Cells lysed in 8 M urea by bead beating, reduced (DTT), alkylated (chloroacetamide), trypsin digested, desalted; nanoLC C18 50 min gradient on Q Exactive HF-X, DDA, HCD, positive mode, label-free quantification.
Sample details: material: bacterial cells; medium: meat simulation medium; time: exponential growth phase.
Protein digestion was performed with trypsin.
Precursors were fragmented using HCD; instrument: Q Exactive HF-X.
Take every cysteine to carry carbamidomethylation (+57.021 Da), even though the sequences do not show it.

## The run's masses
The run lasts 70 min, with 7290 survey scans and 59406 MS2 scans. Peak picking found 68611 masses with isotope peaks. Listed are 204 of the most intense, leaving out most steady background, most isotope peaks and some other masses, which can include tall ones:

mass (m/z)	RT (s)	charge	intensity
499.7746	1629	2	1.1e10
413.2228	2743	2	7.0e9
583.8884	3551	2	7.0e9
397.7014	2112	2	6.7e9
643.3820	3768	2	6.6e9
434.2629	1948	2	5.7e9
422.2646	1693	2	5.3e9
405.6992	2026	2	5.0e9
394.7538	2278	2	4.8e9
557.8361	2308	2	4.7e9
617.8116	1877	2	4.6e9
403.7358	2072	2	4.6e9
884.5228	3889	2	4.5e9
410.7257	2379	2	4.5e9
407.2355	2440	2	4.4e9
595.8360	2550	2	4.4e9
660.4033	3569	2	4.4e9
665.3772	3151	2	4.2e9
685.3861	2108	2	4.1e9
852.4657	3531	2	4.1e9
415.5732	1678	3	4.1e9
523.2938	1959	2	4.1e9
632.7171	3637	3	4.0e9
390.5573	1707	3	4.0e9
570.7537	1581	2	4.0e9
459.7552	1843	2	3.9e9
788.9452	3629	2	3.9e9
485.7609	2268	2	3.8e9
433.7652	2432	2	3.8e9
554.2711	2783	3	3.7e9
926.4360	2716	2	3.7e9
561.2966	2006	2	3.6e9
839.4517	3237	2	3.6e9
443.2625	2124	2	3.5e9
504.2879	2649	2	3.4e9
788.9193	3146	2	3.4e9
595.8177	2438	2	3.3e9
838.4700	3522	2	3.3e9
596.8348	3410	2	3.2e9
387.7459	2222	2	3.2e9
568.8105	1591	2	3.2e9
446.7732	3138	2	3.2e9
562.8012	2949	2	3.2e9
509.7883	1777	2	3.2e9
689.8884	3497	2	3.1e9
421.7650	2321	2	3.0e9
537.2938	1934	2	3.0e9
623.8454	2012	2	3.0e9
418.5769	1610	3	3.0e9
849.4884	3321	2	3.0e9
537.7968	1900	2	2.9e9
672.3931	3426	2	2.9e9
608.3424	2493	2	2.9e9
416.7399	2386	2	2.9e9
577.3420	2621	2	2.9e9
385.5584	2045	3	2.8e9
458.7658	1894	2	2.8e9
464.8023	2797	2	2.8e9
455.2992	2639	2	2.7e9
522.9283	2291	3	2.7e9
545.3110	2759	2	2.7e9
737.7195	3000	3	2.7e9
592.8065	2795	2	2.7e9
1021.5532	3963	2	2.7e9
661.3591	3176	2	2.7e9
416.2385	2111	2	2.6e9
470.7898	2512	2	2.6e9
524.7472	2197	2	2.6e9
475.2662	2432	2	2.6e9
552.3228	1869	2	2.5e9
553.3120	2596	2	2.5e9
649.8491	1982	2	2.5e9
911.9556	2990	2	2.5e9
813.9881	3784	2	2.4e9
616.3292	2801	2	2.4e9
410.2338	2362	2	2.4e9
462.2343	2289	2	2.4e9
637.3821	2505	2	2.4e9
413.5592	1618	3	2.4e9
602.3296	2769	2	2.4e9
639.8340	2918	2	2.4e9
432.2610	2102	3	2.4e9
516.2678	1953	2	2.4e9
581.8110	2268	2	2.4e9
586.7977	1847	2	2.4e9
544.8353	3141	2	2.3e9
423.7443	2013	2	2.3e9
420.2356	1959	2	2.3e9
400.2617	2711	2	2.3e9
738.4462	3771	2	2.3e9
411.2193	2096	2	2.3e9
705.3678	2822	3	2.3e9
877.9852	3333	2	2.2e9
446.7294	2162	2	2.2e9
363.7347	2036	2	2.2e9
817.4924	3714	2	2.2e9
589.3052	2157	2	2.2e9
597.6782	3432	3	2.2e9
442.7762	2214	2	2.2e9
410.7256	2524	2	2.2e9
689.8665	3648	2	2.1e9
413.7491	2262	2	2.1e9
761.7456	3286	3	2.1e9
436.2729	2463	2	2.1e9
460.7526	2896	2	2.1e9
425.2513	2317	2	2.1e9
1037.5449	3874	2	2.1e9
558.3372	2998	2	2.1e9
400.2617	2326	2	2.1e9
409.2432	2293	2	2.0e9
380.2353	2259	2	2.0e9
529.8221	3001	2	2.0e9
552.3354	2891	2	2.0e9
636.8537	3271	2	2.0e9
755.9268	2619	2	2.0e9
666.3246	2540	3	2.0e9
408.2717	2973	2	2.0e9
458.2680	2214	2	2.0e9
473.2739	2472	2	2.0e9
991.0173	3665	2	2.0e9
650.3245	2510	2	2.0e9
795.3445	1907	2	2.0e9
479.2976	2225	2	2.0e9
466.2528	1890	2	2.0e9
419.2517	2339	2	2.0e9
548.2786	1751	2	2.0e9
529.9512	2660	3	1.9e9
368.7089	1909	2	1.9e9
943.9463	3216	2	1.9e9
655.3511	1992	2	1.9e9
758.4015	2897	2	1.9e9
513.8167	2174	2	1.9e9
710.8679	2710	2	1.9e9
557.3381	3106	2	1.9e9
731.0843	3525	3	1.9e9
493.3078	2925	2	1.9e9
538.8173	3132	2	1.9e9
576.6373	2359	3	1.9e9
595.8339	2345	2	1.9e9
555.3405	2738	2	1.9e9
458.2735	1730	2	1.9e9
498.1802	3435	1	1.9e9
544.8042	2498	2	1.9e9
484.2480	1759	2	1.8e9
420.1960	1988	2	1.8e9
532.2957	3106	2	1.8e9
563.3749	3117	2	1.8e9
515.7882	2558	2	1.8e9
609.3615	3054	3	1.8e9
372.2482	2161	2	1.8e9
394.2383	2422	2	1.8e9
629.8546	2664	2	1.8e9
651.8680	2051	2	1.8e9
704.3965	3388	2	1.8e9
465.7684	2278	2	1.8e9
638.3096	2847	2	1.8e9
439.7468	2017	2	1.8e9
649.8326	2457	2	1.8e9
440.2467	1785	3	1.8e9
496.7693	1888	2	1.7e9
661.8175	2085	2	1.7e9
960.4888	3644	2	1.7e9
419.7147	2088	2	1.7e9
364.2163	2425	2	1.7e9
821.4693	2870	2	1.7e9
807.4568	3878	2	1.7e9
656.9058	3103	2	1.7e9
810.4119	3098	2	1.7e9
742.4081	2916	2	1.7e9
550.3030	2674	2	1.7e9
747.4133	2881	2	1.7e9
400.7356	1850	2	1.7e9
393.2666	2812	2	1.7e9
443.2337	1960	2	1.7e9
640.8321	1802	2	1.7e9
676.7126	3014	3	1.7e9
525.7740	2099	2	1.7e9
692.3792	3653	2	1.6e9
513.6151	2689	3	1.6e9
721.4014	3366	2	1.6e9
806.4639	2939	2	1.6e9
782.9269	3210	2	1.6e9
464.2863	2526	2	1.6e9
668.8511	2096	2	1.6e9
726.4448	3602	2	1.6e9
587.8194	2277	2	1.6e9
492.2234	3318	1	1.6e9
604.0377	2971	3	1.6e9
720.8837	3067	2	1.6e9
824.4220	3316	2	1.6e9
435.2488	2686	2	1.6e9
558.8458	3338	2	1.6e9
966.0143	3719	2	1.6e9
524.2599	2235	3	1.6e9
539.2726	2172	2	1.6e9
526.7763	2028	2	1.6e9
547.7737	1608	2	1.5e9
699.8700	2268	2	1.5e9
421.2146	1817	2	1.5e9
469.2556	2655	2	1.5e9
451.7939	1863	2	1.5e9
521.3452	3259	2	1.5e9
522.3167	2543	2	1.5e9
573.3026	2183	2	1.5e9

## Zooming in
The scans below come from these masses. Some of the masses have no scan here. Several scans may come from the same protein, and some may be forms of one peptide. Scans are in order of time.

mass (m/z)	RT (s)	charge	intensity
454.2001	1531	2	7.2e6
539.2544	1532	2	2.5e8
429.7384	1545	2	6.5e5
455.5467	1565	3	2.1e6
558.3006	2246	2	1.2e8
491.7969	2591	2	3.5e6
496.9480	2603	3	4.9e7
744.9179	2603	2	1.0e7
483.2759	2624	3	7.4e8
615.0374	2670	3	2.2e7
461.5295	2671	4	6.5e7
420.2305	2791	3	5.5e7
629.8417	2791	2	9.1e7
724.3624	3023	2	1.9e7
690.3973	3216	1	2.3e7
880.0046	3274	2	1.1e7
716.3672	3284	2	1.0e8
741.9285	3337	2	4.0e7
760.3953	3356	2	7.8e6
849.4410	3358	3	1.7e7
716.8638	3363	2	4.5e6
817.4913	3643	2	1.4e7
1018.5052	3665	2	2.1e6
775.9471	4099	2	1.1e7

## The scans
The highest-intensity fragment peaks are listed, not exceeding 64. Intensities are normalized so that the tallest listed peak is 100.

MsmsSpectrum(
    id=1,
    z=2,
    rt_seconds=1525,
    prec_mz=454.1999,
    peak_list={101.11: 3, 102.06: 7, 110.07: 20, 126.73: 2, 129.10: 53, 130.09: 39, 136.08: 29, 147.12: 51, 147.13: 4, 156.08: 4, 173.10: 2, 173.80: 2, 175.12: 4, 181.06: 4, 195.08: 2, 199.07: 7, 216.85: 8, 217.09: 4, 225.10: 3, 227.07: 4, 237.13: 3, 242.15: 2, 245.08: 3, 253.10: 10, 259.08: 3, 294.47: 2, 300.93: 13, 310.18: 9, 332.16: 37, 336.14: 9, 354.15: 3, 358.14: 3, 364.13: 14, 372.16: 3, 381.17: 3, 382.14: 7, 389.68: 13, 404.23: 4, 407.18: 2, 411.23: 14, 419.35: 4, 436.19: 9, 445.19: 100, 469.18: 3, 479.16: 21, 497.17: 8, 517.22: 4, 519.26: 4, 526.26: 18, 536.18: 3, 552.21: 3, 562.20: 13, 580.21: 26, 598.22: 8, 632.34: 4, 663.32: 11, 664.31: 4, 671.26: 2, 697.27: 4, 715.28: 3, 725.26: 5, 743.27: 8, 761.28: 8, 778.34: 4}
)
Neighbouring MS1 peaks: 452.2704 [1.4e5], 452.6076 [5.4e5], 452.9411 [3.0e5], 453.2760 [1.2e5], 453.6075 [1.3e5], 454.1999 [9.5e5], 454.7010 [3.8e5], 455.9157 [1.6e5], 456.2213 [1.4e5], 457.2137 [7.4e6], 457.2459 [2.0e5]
First choice: EDHDTYK
Confidence: 0.99
From: Thioredoxin reductase (trxB, A0A1D2LGG2)
What each peak is:
ion	m/z
imm. K	101.11
a1+	102.06
imm. H	110.07
y1-H2O+	129.10
y1-NH3+	130.09
imm. Y	136.08
y1+	147.12
a2+	217.09
int(DH-CO)	225.10
b2-H2O+	227.07
b2+	245.08
int(DH)	253.10
y2+	310.18
y5++	332.16
a3+	354.15
b3-H2O+	364.13
b3+	382.14
y6++	389.68
y3+	411.23
precursor-H2O++	445.19
a4+	469.18
b4-H2O+	479.16
b4+	497.17
y4+	526.26
b5-H2O+	580.21
b5+	598.22
y5+	663.32
b6-H2O+	743.27
b6+	761.28
y6+	778.34

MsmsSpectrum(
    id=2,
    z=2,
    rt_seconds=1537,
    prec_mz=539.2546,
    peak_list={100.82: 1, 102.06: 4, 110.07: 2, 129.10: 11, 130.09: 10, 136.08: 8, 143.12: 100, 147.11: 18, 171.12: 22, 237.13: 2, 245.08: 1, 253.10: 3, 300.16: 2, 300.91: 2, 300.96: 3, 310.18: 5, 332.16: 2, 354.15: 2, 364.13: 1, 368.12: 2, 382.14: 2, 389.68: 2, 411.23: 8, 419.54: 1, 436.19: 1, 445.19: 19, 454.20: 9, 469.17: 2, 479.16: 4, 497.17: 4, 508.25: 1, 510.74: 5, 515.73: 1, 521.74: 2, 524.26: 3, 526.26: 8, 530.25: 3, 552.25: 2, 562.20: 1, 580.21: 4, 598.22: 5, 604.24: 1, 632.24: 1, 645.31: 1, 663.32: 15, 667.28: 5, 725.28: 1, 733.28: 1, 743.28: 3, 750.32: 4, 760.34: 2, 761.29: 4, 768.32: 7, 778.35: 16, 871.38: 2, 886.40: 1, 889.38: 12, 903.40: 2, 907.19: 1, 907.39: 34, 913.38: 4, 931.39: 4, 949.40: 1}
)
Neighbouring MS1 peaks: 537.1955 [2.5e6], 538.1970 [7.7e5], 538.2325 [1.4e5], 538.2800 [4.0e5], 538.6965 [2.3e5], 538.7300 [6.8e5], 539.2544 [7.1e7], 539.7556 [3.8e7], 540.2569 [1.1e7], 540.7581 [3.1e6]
Relative to scan 1, this peptide measures about 170.11 Da heavier. The two peak together, so the shorter may have broken off the longer in the ion source. Recurring here: scan 1's y1+, y2+, y3+, y4+, y5+, y5++, y6+ and y6++. Shifted by that mass: scan 1's b3+ to 552.25 (b5+ here), b4+ to 667.28 (b6+ here), b5+ to 768.32 (b7+ here), b6+ to 931.39 (b8+ here).
First choice: GIEDHDTYK
Confidence: 0.99
From: Thioredoxin reductase (trxB, A0A1D2LGG2)
What each peak is:
ion	m/z
imm. E	102.06
imm. H	110.07
y1-H2O+	129.10
y1-NH3+	130.09
imm. Y	136.08
a2+	143.12
y1+	147.11
b2+	171.12
int(ED)	245.08
int(DH)	253.10
b3+	300.16
y2+	310.18
y5++	332.16
int(HDT)	354.15
int(EDH-H2O)	364.13
int(EDH)	382.14
y6++	389.68
y3+	411.23
y7-H2O++	445.19
y7++	454.20
int(DHDT)	469.17
int(EDHD)	497.17
y4-H2O+	508.25
y8++	510.74
a5+	524.26
y4+	526.26
precursor-H2O++	530.25
b5+	552.25
y5-H2O+	645.31
y5+	663.32
b6+	667.28
b7-H2O+	750.32
y6-H2O+	760.34
b7+	768.32
y6+	778.35
y7-H2O+	889.38
a8+	903.40
y7+	907.39
b8-H2O+	913.38
b8+	931.39

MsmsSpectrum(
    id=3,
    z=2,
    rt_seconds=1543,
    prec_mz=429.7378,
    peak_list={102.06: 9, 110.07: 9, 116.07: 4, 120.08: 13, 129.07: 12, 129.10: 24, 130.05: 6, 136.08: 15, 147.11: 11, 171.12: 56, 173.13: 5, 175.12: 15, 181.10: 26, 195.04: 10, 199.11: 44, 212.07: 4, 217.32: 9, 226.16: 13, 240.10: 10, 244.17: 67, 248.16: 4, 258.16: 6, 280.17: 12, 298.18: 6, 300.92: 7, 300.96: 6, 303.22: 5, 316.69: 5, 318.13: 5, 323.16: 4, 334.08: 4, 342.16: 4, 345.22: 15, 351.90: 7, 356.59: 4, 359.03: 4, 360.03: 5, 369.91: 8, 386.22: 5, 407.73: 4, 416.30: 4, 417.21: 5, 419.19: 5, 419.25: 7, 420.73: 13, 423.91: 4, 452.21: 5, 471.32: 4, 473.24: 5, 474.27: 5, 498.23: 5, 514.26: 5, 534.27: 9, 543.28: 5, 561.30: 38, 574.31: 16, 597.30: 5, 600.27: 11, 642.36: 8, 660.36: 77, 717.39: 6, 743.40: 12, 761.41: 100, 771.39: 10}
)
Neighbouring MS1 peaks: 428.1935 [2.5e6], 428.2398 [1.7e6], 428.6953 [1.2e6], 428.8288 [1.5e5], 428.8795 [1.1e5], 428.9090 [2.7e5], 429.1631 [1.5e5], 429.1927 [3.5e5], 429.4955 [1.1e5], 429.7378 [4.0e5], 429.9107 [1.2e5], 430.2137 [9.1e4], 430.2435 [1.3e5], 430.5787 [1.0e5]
First choice: no confident match

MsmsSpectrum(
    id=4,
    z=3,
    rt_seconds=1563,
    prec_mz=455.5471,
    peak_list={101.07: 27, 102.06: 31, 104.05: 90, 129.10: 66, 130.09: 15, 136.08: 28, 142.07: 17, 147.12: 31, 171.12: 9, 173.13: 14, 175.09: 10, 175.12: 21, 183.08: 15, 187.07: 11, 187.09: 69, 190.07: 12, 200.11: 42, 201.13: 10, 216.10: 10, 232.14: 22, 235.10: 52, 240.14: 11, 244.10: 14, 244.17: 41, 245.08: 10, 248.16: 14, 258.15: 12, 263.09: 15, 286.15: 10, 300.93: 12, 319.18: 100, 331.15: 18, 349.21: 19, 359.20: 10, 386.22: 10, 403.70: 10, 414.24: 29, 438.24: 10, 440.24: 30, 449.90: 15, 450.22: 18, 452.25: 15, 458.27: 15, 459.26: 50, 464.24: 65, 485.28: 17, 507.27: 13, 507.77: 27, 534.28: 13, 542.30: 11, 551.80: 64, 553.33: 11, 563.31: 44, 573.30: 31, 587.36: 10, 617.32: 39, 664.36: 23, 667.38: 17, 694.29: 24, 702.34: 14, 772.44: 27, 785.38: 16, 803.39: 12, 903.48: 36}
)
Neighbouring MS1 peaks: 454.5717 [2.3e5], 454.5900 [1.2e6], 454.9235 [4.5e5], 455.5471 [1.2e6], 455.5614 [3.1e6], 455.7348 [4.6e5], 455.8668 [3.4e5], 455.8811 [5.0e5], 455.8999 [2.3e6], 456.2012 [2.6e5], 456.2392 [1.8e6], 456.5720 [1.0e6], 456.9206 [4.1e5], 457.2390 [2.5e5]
First choice: KADVAGED[-18.0106]DYSGR
Confidence: 0.45
Could also be: KADVAGEDD[-18.0106]YSGR (prob. 0.45)
From: Thioredoxin reductase (trxB, A0A1D2LGG2)
What each peak is (first sequence):
ion	m/z
imm. E	102.06
imm. Y	136.08
y1+	175.12
y2+	232.14
y3+	319.18
b4+	414.24
b5+	485.28
b6+	542.30
y6+	694.29

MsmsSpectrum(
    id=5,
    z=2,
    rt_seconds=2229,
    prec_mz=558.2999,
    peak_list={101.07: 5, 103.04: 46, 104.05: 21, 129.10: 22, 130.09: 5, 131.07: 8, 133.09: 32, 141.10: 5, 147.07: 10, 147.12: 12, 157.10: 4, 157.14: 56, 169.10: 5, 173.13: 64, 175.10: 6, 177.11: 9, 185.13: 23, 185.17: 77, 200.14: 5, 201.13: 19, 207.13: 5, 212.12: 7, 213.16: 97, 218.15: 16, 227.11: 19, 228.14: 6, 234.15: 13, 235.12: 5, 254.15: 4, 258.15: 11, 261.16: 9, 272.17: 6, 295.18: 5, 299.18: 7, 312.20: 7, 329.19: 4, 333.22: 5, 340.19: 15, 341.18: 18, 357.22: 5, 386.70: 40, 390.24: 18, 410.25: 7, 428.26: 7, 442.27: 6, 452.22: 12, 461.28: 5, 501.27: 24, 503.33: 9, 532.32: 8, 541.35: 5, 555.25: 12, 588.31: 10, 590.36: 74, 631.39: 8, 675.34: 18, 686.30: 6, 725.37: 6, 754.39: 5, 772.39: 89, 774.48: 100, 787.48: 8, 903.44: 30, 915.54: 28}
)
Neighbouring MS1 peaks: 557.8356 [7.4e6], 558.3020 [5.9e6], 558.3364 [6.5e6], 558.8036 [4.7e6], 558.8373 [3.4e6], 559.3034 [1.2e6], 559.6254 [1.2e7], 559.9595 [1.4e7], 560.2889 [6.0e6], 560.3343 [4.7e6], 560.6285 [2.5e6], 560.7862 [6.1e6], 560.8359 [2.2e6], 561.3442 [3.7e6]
First choice: IVMPSSPADAK
Confidence: 0.99
From: Alpha-ketoacid dehydrogenase subunit beta (CNY62_01965, A0A1D2K762)
What each peak is:
ion	m/z
imm. M	104.05
y1-H2O+	129.10
y1-NH3+	130.09
y1+	147.12
a2+	185.17
y2-H2O+	200.14
y2-NH3+	201.13
b2+	213.16
y2+	218.15
y8++	386.70
y9++	452.22
y5+	501.27
int(PSSPAD)	555.25
y6+	588.31
y7+	675.34
y8-H2O+	754.39
y8+	772.39
y9+	903.44

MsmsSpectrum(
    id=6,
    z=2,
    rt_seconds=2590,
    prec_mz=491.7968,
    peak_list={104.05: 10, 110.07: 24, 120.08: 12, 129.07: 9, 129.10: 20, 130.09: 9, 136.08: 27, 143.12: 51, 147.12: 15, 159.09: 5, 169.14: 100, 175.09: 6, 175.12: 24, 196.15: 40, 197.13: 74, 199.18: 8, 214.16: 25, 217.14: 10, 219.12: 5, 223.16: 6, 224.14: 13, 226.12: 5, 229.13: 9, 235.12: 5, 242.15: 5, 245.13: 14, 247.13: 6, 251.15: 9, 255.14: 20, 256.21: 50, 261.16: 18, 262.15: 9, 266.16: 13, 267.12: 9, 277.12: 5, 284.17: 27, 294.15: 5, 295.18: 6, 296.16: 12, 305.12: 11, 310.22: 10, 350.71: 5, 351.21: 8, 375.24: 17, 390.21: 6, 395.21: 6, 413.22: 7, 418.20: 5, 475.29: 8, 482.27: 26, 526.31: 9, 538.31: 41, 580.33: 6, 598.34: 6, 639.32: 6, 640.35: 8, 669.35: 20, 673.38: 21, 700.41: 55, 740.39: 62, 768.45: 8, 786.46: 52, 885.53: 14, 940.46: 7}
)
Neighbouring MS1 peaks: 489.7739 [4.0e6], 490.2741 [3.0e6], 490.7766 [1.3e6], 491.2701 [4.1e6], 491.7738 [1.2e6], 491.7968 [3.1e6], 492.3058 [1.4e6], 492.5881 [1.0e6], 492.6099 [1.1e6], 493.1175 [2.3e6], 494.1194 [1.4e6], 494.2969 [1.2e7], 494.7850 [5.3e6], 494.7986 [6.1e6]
First choice: PVLFLEHK
Confidence: 0.99
From: Alpha-ketoacid dehydrogenase subunit beta (CNY62_01965, A0A1D2K762)
What each peak is:
ion	m/z
imm. H	110.07
imm. F	120.08
y1-H2O+	129.10
y1-NH3+	130.09
y1+	147.12
a2+	169.14
b2+	197.13
y2-H2O+	266.16
y2+	284.17
b3+	310.22
int(FLE)	390.21
y3-H2O+	395.21
y3+	413.22
y4+	526.31
y5+	673.38
y6-H2O+	768.45
y6+	786.46
y7+	885.53

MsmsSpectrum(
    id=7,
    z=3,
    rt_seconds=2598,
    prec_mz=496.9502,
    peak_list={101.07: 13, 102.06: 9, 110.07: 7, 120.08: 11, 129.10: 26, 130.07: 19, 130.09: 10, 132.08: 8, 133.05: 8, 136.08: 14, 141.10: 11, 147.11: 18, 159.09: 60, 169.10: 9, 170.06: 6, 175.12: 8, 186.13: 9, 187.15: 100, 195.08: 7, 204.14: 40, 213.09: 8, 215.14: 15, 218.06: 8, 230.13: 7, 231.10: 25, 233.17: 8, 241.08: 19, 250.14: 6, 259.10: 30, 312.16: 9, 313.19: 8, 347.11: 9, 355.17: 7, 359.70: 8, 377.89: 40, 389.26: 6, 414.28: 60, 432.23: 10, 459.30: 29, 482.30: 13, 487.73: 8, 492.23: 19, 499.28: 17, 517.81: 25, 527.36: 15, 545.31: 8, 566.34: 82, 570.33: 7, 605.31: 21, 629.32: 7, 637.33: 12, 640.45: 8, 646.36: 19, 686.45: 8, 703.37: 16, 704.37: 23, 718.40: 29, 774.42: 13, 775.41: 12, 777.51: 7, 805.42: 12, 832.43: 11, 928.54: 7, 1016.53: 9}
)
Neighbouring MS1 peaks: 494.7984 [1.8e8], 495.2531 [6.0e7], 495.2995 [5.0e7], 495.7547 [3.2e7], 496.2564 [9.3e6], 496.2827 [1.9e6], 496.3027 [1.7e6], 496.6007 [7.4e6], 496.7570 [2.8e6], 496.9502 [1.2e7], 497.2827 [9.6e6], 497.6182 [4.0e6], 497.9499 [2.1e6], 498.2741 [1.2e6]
First choice: EEVPAGEHIIPIGK
Confidence: 0.90
From: Alpha-ketoacid dehydrogenase subunit beta (CNY62_01965, A0A1D2K762)
What each peak is:
ion	m/z
a1+	102.06
imm. H	110.07
y1-H2O+	129.10
y1-NH3+	130.09
y1+	147.11
y2-H2O+	186.13
y2+	204.14
a2+	231.10
b2-H2O+	241.08
b2+	259.10
int(PAGE)	355.17
y11+++	377.89
y7++	389.26
y4+	414.28
y9++	482.30
int(PAGEH)	492.23
y10++	517.81
y5+	527.36
y11++	566.34
int(PAGEHI)	605.31
y6+	640.45
y7+	777.51

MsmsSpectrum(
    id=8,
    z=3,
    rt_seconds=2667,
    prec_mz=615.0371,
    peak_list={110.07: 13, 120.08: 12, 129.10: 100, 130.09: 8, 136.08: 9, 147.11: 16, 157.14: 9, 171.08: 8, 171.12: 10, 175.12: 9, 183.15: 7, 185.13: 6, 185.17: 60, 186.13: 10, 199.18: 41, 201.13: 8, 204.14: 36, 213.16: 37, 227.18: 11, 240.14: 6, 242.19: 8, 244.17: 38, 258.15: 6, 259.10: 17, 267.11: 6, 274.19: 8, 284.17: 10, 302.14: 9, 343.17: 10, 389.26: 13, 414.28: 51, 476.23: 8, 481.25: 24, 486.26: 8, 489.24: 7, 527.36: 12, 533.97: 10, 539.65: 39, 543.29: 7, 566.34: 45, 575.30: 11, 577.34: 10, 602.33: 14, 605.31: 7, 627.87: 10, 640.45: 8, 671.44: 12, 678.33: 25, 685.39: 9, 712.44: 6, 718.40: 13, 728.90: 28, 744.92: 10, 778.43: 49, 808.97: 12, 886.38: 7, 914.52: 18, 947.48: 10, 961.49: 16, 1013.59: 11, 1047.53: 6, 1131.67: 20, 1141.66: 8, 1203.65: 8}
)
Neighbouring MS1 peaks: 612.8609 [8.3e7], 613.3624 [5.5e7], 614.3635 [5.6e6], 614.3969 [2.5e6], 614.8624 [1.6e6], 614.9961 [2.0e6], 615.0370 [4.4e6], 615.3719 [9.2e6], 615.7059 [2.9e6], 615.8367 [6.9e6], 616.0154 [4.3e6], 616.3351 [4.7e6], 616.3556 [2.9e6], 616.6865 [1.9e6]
Relative to scan 7, this peptide measures about 354.26 Da heavier. Recurring here: that scan's y1+, y2+, y4+, y5+, y6+, y7++ and y11++.
First choice: LLKEEVPAGEHIIPIGK
Confidence: 0.99
From: Alpha-ketoacid dehydrogenase subunit beta (CNY62_01965, A0A1D2K762)
What each peak is:
ion	m/z
imm. H	110.07
y1-H2O+	129.10
y1-NH3+	130.09
y1+	147.11
y2-H2O+	186.13
a2+	199.18
y2+	204.14
b2+	227.18
y7++	389.26
y4+	414.28
int(KEEV)	486.26
y5+	527.36
y15+++	539.65
y11++	566.34
y16+++	577.34
b11++	602.33
int(PAGEHI)	605.31
y6+	640.45
b6+	712.44
y14++	744.92
y15++	808.97
y11+	1131.67
b11+	1203.65

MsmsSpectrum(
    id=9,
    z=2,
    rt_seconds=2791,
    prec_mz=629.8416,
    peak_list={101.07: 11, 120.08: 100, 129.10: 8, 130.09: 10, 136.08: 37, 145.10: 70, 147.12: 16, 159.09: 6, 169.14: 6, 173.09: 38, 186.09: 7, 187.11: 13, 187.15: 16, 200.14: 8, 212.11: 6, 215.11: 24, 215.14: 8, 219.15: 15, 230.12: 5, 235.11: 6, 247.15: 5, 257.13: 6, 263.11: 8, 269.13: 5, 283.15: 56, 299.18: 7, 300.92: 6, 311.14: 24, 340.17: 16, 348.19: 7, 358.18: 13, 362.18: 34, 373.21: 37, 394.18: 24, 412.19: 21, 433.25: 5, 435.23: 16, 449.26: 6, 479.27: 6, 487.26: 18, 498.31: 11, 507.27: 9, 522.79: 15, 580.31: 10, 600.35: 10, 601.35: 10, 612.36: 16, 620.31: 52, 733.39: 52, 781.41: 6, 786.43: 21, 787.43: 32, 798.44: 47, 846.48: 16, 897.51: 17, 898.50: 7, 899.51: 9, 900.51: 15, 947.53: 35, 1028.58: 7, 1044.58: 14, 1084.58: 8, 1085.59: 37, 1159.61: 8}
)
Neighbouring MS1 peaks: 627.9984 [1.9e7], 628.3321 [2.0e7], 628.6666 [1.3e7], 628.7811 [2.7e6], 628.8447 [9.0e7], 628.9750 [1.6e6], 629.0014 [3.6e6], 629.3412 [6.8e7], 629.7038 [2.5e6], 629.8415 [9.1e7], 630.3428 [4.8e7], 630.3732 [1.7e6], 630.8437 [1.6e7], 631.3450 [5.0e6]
First choice: VDFVWNHTIK
Confidence: 0.99
From: Thioredoxin reductase (trxB, A0A1D2LGG2)
What each peak is:
ion	m/z
imm. F	120.08
y1-H2O+	129.10
y1-NH3+	130.09
y1+	147.12
imm. W	159.09
a2+	187.11
b2+	215.11
b3+	362.18
y7++	449.26
y4+	498.31
y8++	522.79
y9++	580.31
y5+	612.36
y6-NH3+	781.41
y6+	798.44
y7+	897.51
y8+	1044.58
y9+	1159.61
Likely interfering peptide: TAGGAIWLNPEK (2+), giving b2+ 173.09, b3+ 230.12, b5+ 358.18, y3+ 373.21, y4+ 487.26, y5+ 600.35, y6+ 786.43, y7+ 899.51

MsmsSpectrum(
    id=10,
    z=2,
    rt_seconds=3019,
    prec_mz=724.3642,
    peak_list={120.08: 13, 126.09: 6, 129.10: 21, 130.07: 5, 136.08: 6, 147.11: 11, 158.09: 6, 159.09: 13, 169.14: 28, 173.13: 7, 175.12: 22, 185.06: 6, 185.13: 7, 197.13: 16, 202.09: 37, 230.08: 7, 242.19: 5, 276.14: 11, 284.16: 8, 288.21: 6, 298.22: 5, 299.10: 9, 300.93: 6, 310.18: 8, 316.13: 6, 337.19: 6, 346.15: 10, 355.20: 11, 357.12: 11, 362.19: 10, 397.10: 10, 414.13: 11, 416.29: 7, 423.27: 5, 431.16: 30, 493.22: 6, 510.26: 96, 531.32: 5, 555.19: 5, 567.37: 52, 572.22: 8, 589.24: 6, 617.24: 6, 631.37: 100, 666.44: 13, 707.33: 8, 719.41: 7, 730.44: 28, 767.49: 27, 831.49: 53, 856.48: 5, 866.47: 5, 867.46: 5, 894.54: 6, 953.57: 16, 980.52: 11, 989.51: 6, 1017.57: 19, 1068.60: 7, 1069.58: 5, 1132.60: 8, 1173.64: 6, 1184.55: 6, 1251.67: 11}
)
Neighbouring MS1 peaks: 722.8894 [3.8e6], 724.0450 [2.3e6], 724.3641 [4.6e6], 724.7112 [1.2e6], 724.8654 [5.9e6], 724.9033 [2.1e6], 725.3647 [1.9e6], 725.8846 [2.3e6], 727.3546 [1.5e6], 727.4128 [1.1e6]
First choice: SNNDWTVPM[+15.9949]VIR
Confidence: 0.99
From: Alpha-ketoacid dehydrogenase subunit beta (CNY62_01965, A0A1D2K762)
What each peak is:
ion	m/z
y1-NH3+	158.09
imm. W	159.09
y1+	175.12
b2-NH3+	185.06
b2+	202.09
y2+	288.21
b3-NH3+	299.10
b3+	316.13
b4-NH3+	414.13
b4+	431.16
y5-CH4SO+	567.37
a5+	589.24
b5+	617.24
y5+	631.37
y6-CH4SO+	666.44
y6+	730.44
y7-CH4SO+	767.49
y7+	831.49
y8-CH4SO+	953.57
y8+	1017.57
y9-CH4SO+	1068.60
y9+	1132.60

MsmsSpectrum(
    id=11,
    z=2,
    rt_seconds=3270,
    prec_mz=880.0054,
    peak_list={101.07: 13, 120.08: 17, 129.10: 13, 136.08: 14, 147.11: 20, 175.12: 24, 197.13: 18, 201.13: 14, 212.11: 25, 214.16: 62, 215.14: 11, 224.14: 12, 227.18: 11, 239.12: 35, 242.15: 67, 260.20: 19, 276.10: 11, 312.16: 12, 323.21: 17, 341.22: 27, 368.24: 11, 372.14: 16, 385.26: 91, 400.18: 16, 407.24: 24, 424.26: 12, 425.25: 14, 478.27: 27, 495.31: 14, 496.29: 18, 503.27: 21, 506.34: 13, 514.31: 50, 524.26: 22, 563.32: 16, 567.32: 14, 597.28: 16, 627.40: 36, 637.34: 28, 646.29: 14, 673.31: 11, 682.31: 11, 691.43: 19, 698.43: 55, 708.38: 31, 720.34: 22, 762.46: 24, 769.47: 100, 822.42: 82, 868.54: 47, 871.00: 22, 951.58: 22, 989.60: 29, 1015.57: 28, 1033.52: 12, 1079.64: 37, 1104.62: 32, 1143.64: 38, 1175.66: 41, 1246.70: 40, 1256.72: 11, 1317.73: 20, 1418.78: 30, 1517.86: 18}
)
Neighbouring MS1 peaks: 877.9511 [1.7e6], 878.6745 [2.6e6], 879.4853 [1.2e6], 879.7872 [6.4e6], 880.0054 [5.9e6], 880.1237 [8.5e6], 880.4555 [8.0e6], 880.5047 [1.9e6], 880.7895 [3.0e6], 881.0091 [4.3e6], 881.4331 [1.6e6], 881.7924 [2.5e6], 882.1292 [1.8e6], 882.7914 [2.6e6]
First choice: QIVTAAADGGIAGQFVLK
Confidence: 0.99
From: Thioredoxin reductase (trxB, A0A1D2LGG2)
What each peak is:
ion	m/z
a1+	101.07
imm. F	120.08
y1-H2O+	129.10
y1+	147.11
a2+	214.16
b2-H2O+	224.14
b2+	242.15
y2+	260.20
b3-H2O+	323.21
b3+	341.22
b4-H2O+	424.26
b4-NH3+	425.25
b5-NH3+	496.29
y4+	506.34
b6-NH3+	567.32
y6+	691.43
y7+	762.46
precursor-H2O++	871.00
y10+	989.60
y11+	1104.62
y12+	1175.66
y13+	1246.70
y14+	1317.73
y15+	1418.78
y16+	1517.86

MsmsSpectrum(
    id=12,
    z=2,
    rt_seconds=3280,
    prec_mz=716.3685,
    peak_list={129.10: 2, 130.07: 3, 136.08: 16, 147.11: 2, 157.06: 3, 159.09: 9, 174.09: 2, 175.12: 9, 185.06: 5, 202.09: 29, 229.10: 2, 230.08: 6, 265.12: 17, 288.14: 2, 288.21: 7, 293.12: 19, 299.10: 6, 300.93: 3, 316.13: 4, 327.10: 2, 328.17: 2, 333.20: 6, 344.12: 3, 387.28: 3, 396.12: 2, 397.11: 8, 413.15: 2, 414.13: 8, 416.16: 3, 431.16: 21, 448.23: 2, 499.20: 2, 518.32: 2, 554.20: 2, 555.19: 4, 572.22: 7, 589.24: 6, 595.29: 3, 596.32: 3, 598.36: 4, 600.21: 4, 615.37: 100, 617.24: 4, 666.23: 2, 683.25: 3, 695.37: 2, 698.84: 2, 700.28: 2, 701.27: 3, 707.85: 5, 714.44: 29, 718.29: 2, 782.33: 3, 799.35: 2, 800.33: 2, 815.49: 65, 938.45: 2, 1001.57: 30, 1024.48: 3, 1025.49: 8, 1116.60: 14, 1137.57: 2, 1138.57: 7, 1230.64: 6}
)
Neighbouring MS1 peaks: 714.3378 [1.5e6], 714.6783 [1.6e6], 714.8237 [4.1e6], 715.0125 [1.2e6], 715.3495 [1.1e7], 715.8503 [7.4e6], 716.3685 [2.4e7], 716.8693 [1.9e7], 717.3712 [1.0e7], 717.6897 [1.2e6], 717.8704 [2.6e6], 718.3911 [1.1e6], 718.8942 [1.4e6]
Compared with scan 10, the neutral mass is about 15.99 Da lighter. The peaks in common include scan 10's b2+, b3+, b4+, b5+, y1+ and y2+. Moved by the same mass: scan 10's y5+ to 615.37, y6+ to 714.44, y7+ to 815.49, y8+ to 1001.57, y9+ to 1116.60.
First choice: SNNDWTVPMVIR
Confidence: 0.99
From: Alpha-ketoacid dehydrogenase subunit beta (CNY62_01965, A0A1D2K762)
What each peak is:
ion	m/z
imm. W	159.09
a2+	174.09
y1+	175.12
b2-NH3+	185.06
b2+	202.09
int(ND)	230.08
a3+	288.14
y2+	288.21
b3-NH3+	299.10
b3+	316.13
int(VPM)	328.17
int(NND)	344.12
y3+	387.28
b4-H2O+	413.15
b4-NH3+	414.13
int(NDW)	416.16
b4+	431.16
y4+	518.32
a5+	589.24
b5-NH3+	600.21
y5+	615.37
b5+	617.24
b6-H2O+	700.28
b6-NH3+	701.27
precursor-NH3++	707.85
y6+	714.44
b6+	718.29
b7-H2O+	799.35
b7-NH3+	800.33
y7+	815.49
y8+	1001.57
y9+	1116.60
y10+	1230.64
Likely interfering peptide: YEISNEVFDWK (2+), giving y1+ 147.11, b2+ 293.12, y2+ 333.20, y3+ 448.23, y4+ 595.29, y8+ 1024.48, y9+ 1137.57

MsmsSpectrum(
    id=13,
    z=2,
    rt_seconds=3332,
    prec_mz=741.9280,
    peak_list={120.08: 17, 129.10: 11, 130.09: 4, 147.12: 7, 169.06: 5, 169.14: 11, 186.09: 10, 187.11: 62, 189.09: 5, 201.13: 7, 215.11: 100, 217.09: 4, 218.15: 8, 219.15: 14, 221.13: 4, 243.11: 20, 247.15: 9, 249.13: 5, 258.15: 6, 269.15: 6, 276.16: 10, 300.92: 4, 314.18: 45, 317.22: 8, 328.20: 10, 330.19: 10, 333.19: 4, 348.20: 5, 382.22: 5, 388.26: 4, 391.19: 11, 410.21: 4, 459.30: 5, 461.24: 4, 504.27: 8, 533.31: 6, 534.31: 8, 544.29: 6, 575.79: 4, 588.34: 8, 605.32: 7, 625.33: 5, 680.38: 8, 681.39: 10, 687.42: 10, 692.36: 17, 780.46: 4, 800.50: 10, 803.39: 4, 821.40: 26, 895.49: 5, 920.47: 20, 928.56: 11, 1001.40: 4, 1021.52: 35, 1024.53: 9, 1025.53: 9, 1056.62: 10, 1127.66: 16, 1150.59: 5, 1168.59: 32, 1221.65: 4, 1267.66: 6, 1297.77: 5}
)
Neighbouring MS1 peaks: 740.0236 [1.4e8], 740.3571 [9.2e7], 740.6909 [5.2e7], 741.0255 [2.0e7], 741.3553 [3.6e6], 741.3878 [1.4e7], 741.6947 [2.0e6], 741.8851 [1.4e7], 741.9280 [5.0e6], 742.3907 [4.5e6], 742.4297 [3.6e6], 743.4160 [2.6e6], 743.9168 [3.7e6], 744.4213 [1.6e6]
First choice: GQGLAQQLVEAAVAK
Confidence: 0.99
From: GNAT family N-acetyltransferase (BTBSAS_120059, A0A1D2JQN5)
What each peak is:
ion	m/z
y1-H2O+	129.10
y1-NH3+	130.09
y1+	147.12
b2-NH3+	169.06
b2+	186.09
y2-NH3+	201.13
y2+	218.15
b3+	243.11
y3+	317.22
y4+	388.26
b5-NH3+	410.21
y5+	459.30
y6+	588.34
y7+	687.42
y8+	800.50
y9+	928.56
y10+	1056.62
y11+	1127.66
y13+	1297.77
Likely interfering peptide: DVVFTVESTLDEK (2+), giving b2+ 215.11, y2+ 276.16, b3+ 314.18, y3+ 391.19, b4+ 461.24, y4+ 504.27, y5+ 605.32, y6+ 692.36, y7+ 821.40, y8+ 920.47, y9+ 1021.52, y10+ 1168.59, y11+ 1267.66

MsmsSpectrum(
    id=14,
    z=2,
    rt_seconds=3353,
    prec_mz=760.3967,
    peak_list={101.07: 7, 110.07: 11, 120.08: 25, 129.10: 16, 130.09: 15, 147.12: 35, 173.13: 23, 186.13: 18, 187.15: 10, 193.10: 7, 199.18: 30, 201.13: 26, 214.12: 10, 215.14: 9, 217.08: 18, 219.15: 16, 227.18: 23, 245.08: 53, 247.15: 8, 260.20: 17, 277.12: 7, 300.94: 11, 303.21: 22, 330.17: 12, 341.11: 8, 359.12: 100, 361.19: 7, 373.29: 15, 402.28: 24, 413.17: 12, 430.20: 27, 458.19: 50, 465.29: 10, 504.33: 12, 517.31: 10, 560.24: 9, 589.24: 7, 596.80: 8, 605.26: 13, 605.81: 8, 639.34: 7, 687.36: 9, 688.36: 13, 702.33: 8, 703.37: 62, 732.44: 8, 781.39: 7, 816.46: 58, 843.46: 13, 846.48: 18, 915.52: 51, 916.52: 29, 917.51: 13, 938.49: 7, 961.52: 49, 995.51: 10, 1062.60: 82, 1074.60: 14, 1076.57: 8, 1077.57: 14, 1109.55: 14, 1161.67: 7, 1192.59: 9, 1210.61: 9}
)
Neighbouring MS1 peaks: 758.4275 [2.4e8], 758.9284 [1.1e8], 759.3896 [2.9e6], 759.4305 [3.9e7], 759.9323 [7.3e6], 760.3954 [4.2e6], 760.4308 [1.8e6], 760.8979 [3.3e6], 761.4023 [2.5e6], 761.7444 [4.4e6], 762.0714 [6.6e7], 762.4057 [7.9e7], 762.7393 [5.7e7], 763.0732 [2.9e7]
First choice: DENVFVLGEDVGVK
Confidence: 0.99
From: Alpha-ketoacid dehydrogenase subunit beta (CNY62_01965, A0A1D2K762)
What each peak is:
ion	m/z
imm. F	120.08
y1-H2O+	129.10
y1-NH3+	130.09
y1+	147.12
int(NV-CO)	186.13
int(NV)	214.12
a2+	217.08
int(VF-CO)	219.15
b2+	245.08
int(VF)	247.15
y3+	303.21
b3-H2O+	341.11
b3+	359.12
int(NVF)	361.19
y4+	402.28
a4+	430.20
b4+	458.19
y5+	517.31
b5+	605.26
y7+	703.37
y8+	816.46
y9+	915.52
y10+	1062.60
y11+	1161.67

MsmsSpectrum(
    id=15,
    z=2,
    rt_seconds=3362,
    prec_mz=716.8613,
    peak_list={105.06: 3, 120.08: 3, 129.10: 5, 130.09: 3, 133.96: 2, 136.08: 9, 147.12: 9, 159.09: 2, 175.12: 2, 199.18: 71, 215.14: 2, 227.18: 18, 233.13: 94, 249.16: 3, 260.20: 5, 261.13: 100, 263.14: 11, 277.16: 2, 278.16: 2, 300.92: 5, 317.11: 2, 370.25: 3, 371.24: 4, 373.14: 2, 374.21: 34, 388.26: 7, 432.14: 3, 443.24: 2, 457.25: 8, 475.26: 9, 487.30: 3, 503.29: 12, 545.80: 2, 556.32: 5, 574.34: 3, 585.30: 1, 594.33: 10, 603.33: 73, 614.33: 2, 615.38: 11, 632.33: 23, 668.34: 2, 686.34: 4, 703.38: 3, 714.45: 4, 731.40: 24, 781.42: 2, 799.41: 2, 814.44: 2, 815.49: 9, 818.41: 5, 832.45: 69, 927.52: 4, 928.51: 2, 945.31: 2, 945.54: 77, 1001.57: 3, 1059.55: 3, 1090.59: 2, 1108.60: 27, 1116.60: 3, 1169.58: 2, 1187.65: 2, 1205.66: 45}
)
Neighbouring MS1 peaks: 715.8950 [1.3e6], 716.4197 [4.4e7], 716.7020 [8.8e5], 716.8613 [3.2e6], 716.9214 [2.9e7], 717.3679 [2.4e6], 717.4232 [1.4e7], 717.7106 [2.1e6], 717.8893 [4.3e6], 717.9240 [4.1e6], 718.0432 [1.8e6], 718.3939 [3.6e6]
First choice: SN[+0.9840]NDWTVPMVIR
Confidence: 0.45
Could also be: SNN[+0.9840]DWTVPMVIR (prob. 0.10)
From: Alpha-ketoacid dehydrogenase subunit beta (CNY62_01965, A0A1D2K762), if the peptide is right
What each peak is (first sequence):
ion	m/z
imm. W	159.09
y1+	175.12
b3+	317.11
y3-NH3+	370.25
b4+	432.14
y5+	615.38
y6+	714.45
y7+	815.49
y8+	1001.57
y9+	1116.60

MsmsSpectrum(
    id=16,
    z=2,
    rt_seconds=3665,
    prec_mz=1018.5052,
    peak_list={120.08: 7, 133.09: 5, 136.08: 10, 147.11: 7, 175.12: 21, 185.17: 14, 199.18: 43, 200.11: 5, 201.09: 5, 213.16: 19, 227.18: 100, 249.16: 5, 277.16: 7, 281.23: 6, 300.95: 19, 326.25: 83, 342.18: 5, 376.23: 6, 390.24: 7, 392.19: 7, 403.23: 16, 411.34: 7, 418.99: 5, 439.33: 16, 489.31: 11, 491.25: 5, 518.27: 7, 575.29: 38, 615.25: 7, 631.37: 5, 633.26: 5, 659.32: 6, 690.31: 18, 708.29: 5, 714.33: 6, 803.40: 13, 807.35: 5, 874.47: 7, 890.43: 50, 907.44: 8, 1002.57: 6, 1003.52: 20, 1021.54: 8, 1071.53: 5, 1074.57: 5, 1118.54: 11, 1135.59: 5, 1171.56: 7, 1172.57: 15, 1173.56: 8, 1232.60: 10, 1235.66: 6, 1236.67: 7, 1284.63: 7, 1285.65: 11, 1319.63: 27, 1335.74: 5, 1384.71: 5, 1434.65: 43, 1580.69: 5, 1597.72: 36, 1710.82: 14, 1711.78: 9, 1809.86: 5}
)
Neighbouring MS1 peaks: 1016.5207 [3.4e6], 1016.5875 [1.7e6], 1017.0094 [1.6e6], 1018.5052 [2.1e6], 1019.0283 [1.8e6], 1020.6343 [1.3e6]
First choice: EGTDFTVITYGLCVEMAK isolated at M+2
Confidence: 0.45
From: Alpha-ketoacid dehydrogenase subunit beta (CNY62_01965, A0A1D2K762), if the peptide is right
What each peak is:
ion	m/z
imm. F	120.08
imm. Y	136.08
y1+	147.11
b6-H2O+	633.26
y8+	907.44
y10+	1171.56
y10+ isotope	1172.57
y11+	1284.63
y11+ isotope	1285.65

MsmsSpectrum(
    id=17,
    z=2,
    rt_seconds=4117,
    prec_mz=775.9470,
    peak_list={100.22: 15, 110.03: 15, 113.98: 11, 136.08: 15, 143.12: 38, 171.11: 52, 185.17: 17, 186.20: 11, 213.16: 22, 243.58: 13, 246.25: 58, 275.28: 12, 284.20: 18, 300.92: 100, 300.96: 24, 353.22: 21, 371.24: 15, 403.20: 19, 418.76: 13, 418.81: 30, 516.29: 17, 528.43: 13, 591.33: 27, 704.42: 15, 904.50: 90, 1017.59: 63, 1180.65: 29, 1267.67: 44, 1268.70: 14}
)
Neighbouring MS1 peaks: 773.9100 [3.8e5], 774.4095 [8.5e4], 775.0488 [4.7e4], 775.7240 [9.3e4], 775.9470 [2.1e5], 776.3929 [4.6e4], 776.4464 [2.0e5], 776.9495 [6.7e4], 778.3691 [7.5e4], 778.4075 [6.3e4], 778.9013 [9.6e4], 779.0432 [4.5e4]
First choice: AVLSYIEAITLAMR
Confidence: 0.99
From: Alpha-ketoacid dehydrogenase subunit beta (CNY62_01965, A0A1D2K762)
What each peak is:
ion	m/z
imm. Y	136.08
a2+	143.12
b2+	171.11
int(VL)	213.16
b3+	284.20
b4-H2O+	353.22
b5-H2O+	516.29
y5+	591.33
y6+	704.42
y8+	904.50
y9+	1017.59
y10+	1180.65
y11+	1267.67

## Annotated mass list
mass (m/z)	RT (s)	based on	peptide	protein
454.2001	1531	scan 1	EDHDTYK	trxB
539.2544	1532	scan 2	GIEDHDTYK	trxB
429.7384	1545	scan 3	unassigned	-
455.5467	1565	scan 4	KADVAGED[-18.0106]DYSGR (site uncertain)	trxB
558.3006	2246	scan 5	IVMPSSPADAK	Alpha-ketoacid dehydrogenase subunit beta (A0A1D2K762)
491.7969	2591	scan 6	PVLFLEHK	Alpha-ketoacid dehydrogenase subunit beta (A0A1D2K762)
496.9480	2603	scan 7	EEVPAGEHIIPIGK	Alpha-ketoacid dehydrogenase subunit beta (A0A1D2K762)
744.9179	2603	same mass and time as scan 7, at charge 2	EEVPAGEHIIPIGK	Alpha-ketoacid dehydrogenase subunit beta (A0A1D2K762)
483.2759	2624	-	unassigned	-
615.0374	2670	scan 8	LLKEEVPAGEHIIPIGK	Alpha-ketoacid dehydrogenase subunit beta (A0A1D2K762)
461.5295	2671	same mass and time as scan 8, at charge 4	LLKEEVPAGEHIIPIGK	Alpha-ketoacid dehydrogenase subunit beta (A0A1D2K762)
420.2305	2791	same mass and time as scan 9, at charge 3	VDFVWNHTIK	trxB
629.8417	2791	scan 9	VDFVWNHTIK	trxB
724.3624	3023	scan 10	SNNDWTVPM[+15.9949]VIR	Alpha-ketoacid dehydrogenase subunit beta (A0A1D2K762)
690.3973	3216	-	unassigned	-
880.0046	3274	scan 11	QIVTAAADGGIAGQFVLK	trxB
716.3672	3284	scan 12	SNNDWTVPMVIR	Alpha-ketoacid dehydrogenase subunit beta (A0A1D2K762)
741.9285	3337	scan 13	GQGLAQQLVEAAVAK	GNAT family N-acetyltransferase (A0A1D2JQN5)
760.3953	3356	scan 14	DENVFVLGEDVGVK	Alpha-ketoacid dehydrogenase subunit beta (A0A1D2K762)
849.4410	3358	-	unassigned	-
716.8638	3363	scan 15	SN[+0.9840]NDWTVPMVIR (only a guess)	Alpha-ketoacid dehydrogenase subunit beta (A0A1D2K762), if the peptide is right
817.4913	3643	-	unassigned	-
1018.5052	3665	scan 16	EGTDFTVITYGLCVEMAK isolated at M+2 (only a guess)	Alpha-ketoacid dehydrogenase subunit beta (A0A1D2K762), if the peptide is right
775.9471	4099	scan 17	AVLSYIEAITLAMR	Alpha-ketoacid dehydrogenase subunit beta (A0A1D2K762)

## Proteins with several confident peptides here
- Scans 1, 2, 4, 9 and 11: 5 peptides of Thioredoxin reductase (trxB, A0A1D2LGG2). These scans cover residues 87-95, 119-131, 197-206 and 287-304 of its 319 residues.
- Scans 5, 6, 7, 8, 10, 12, 14 and 17: 7 peptides of Alpha-ketoacid dehydrogenase subunit beta (CNY62_01965, A0A1D2K762). These scans cover residues 2-15, 21-34, 105-116, 145-155, 167-174 and 179-195 of its 327 residues. Scans 15 and 16 may belong here too.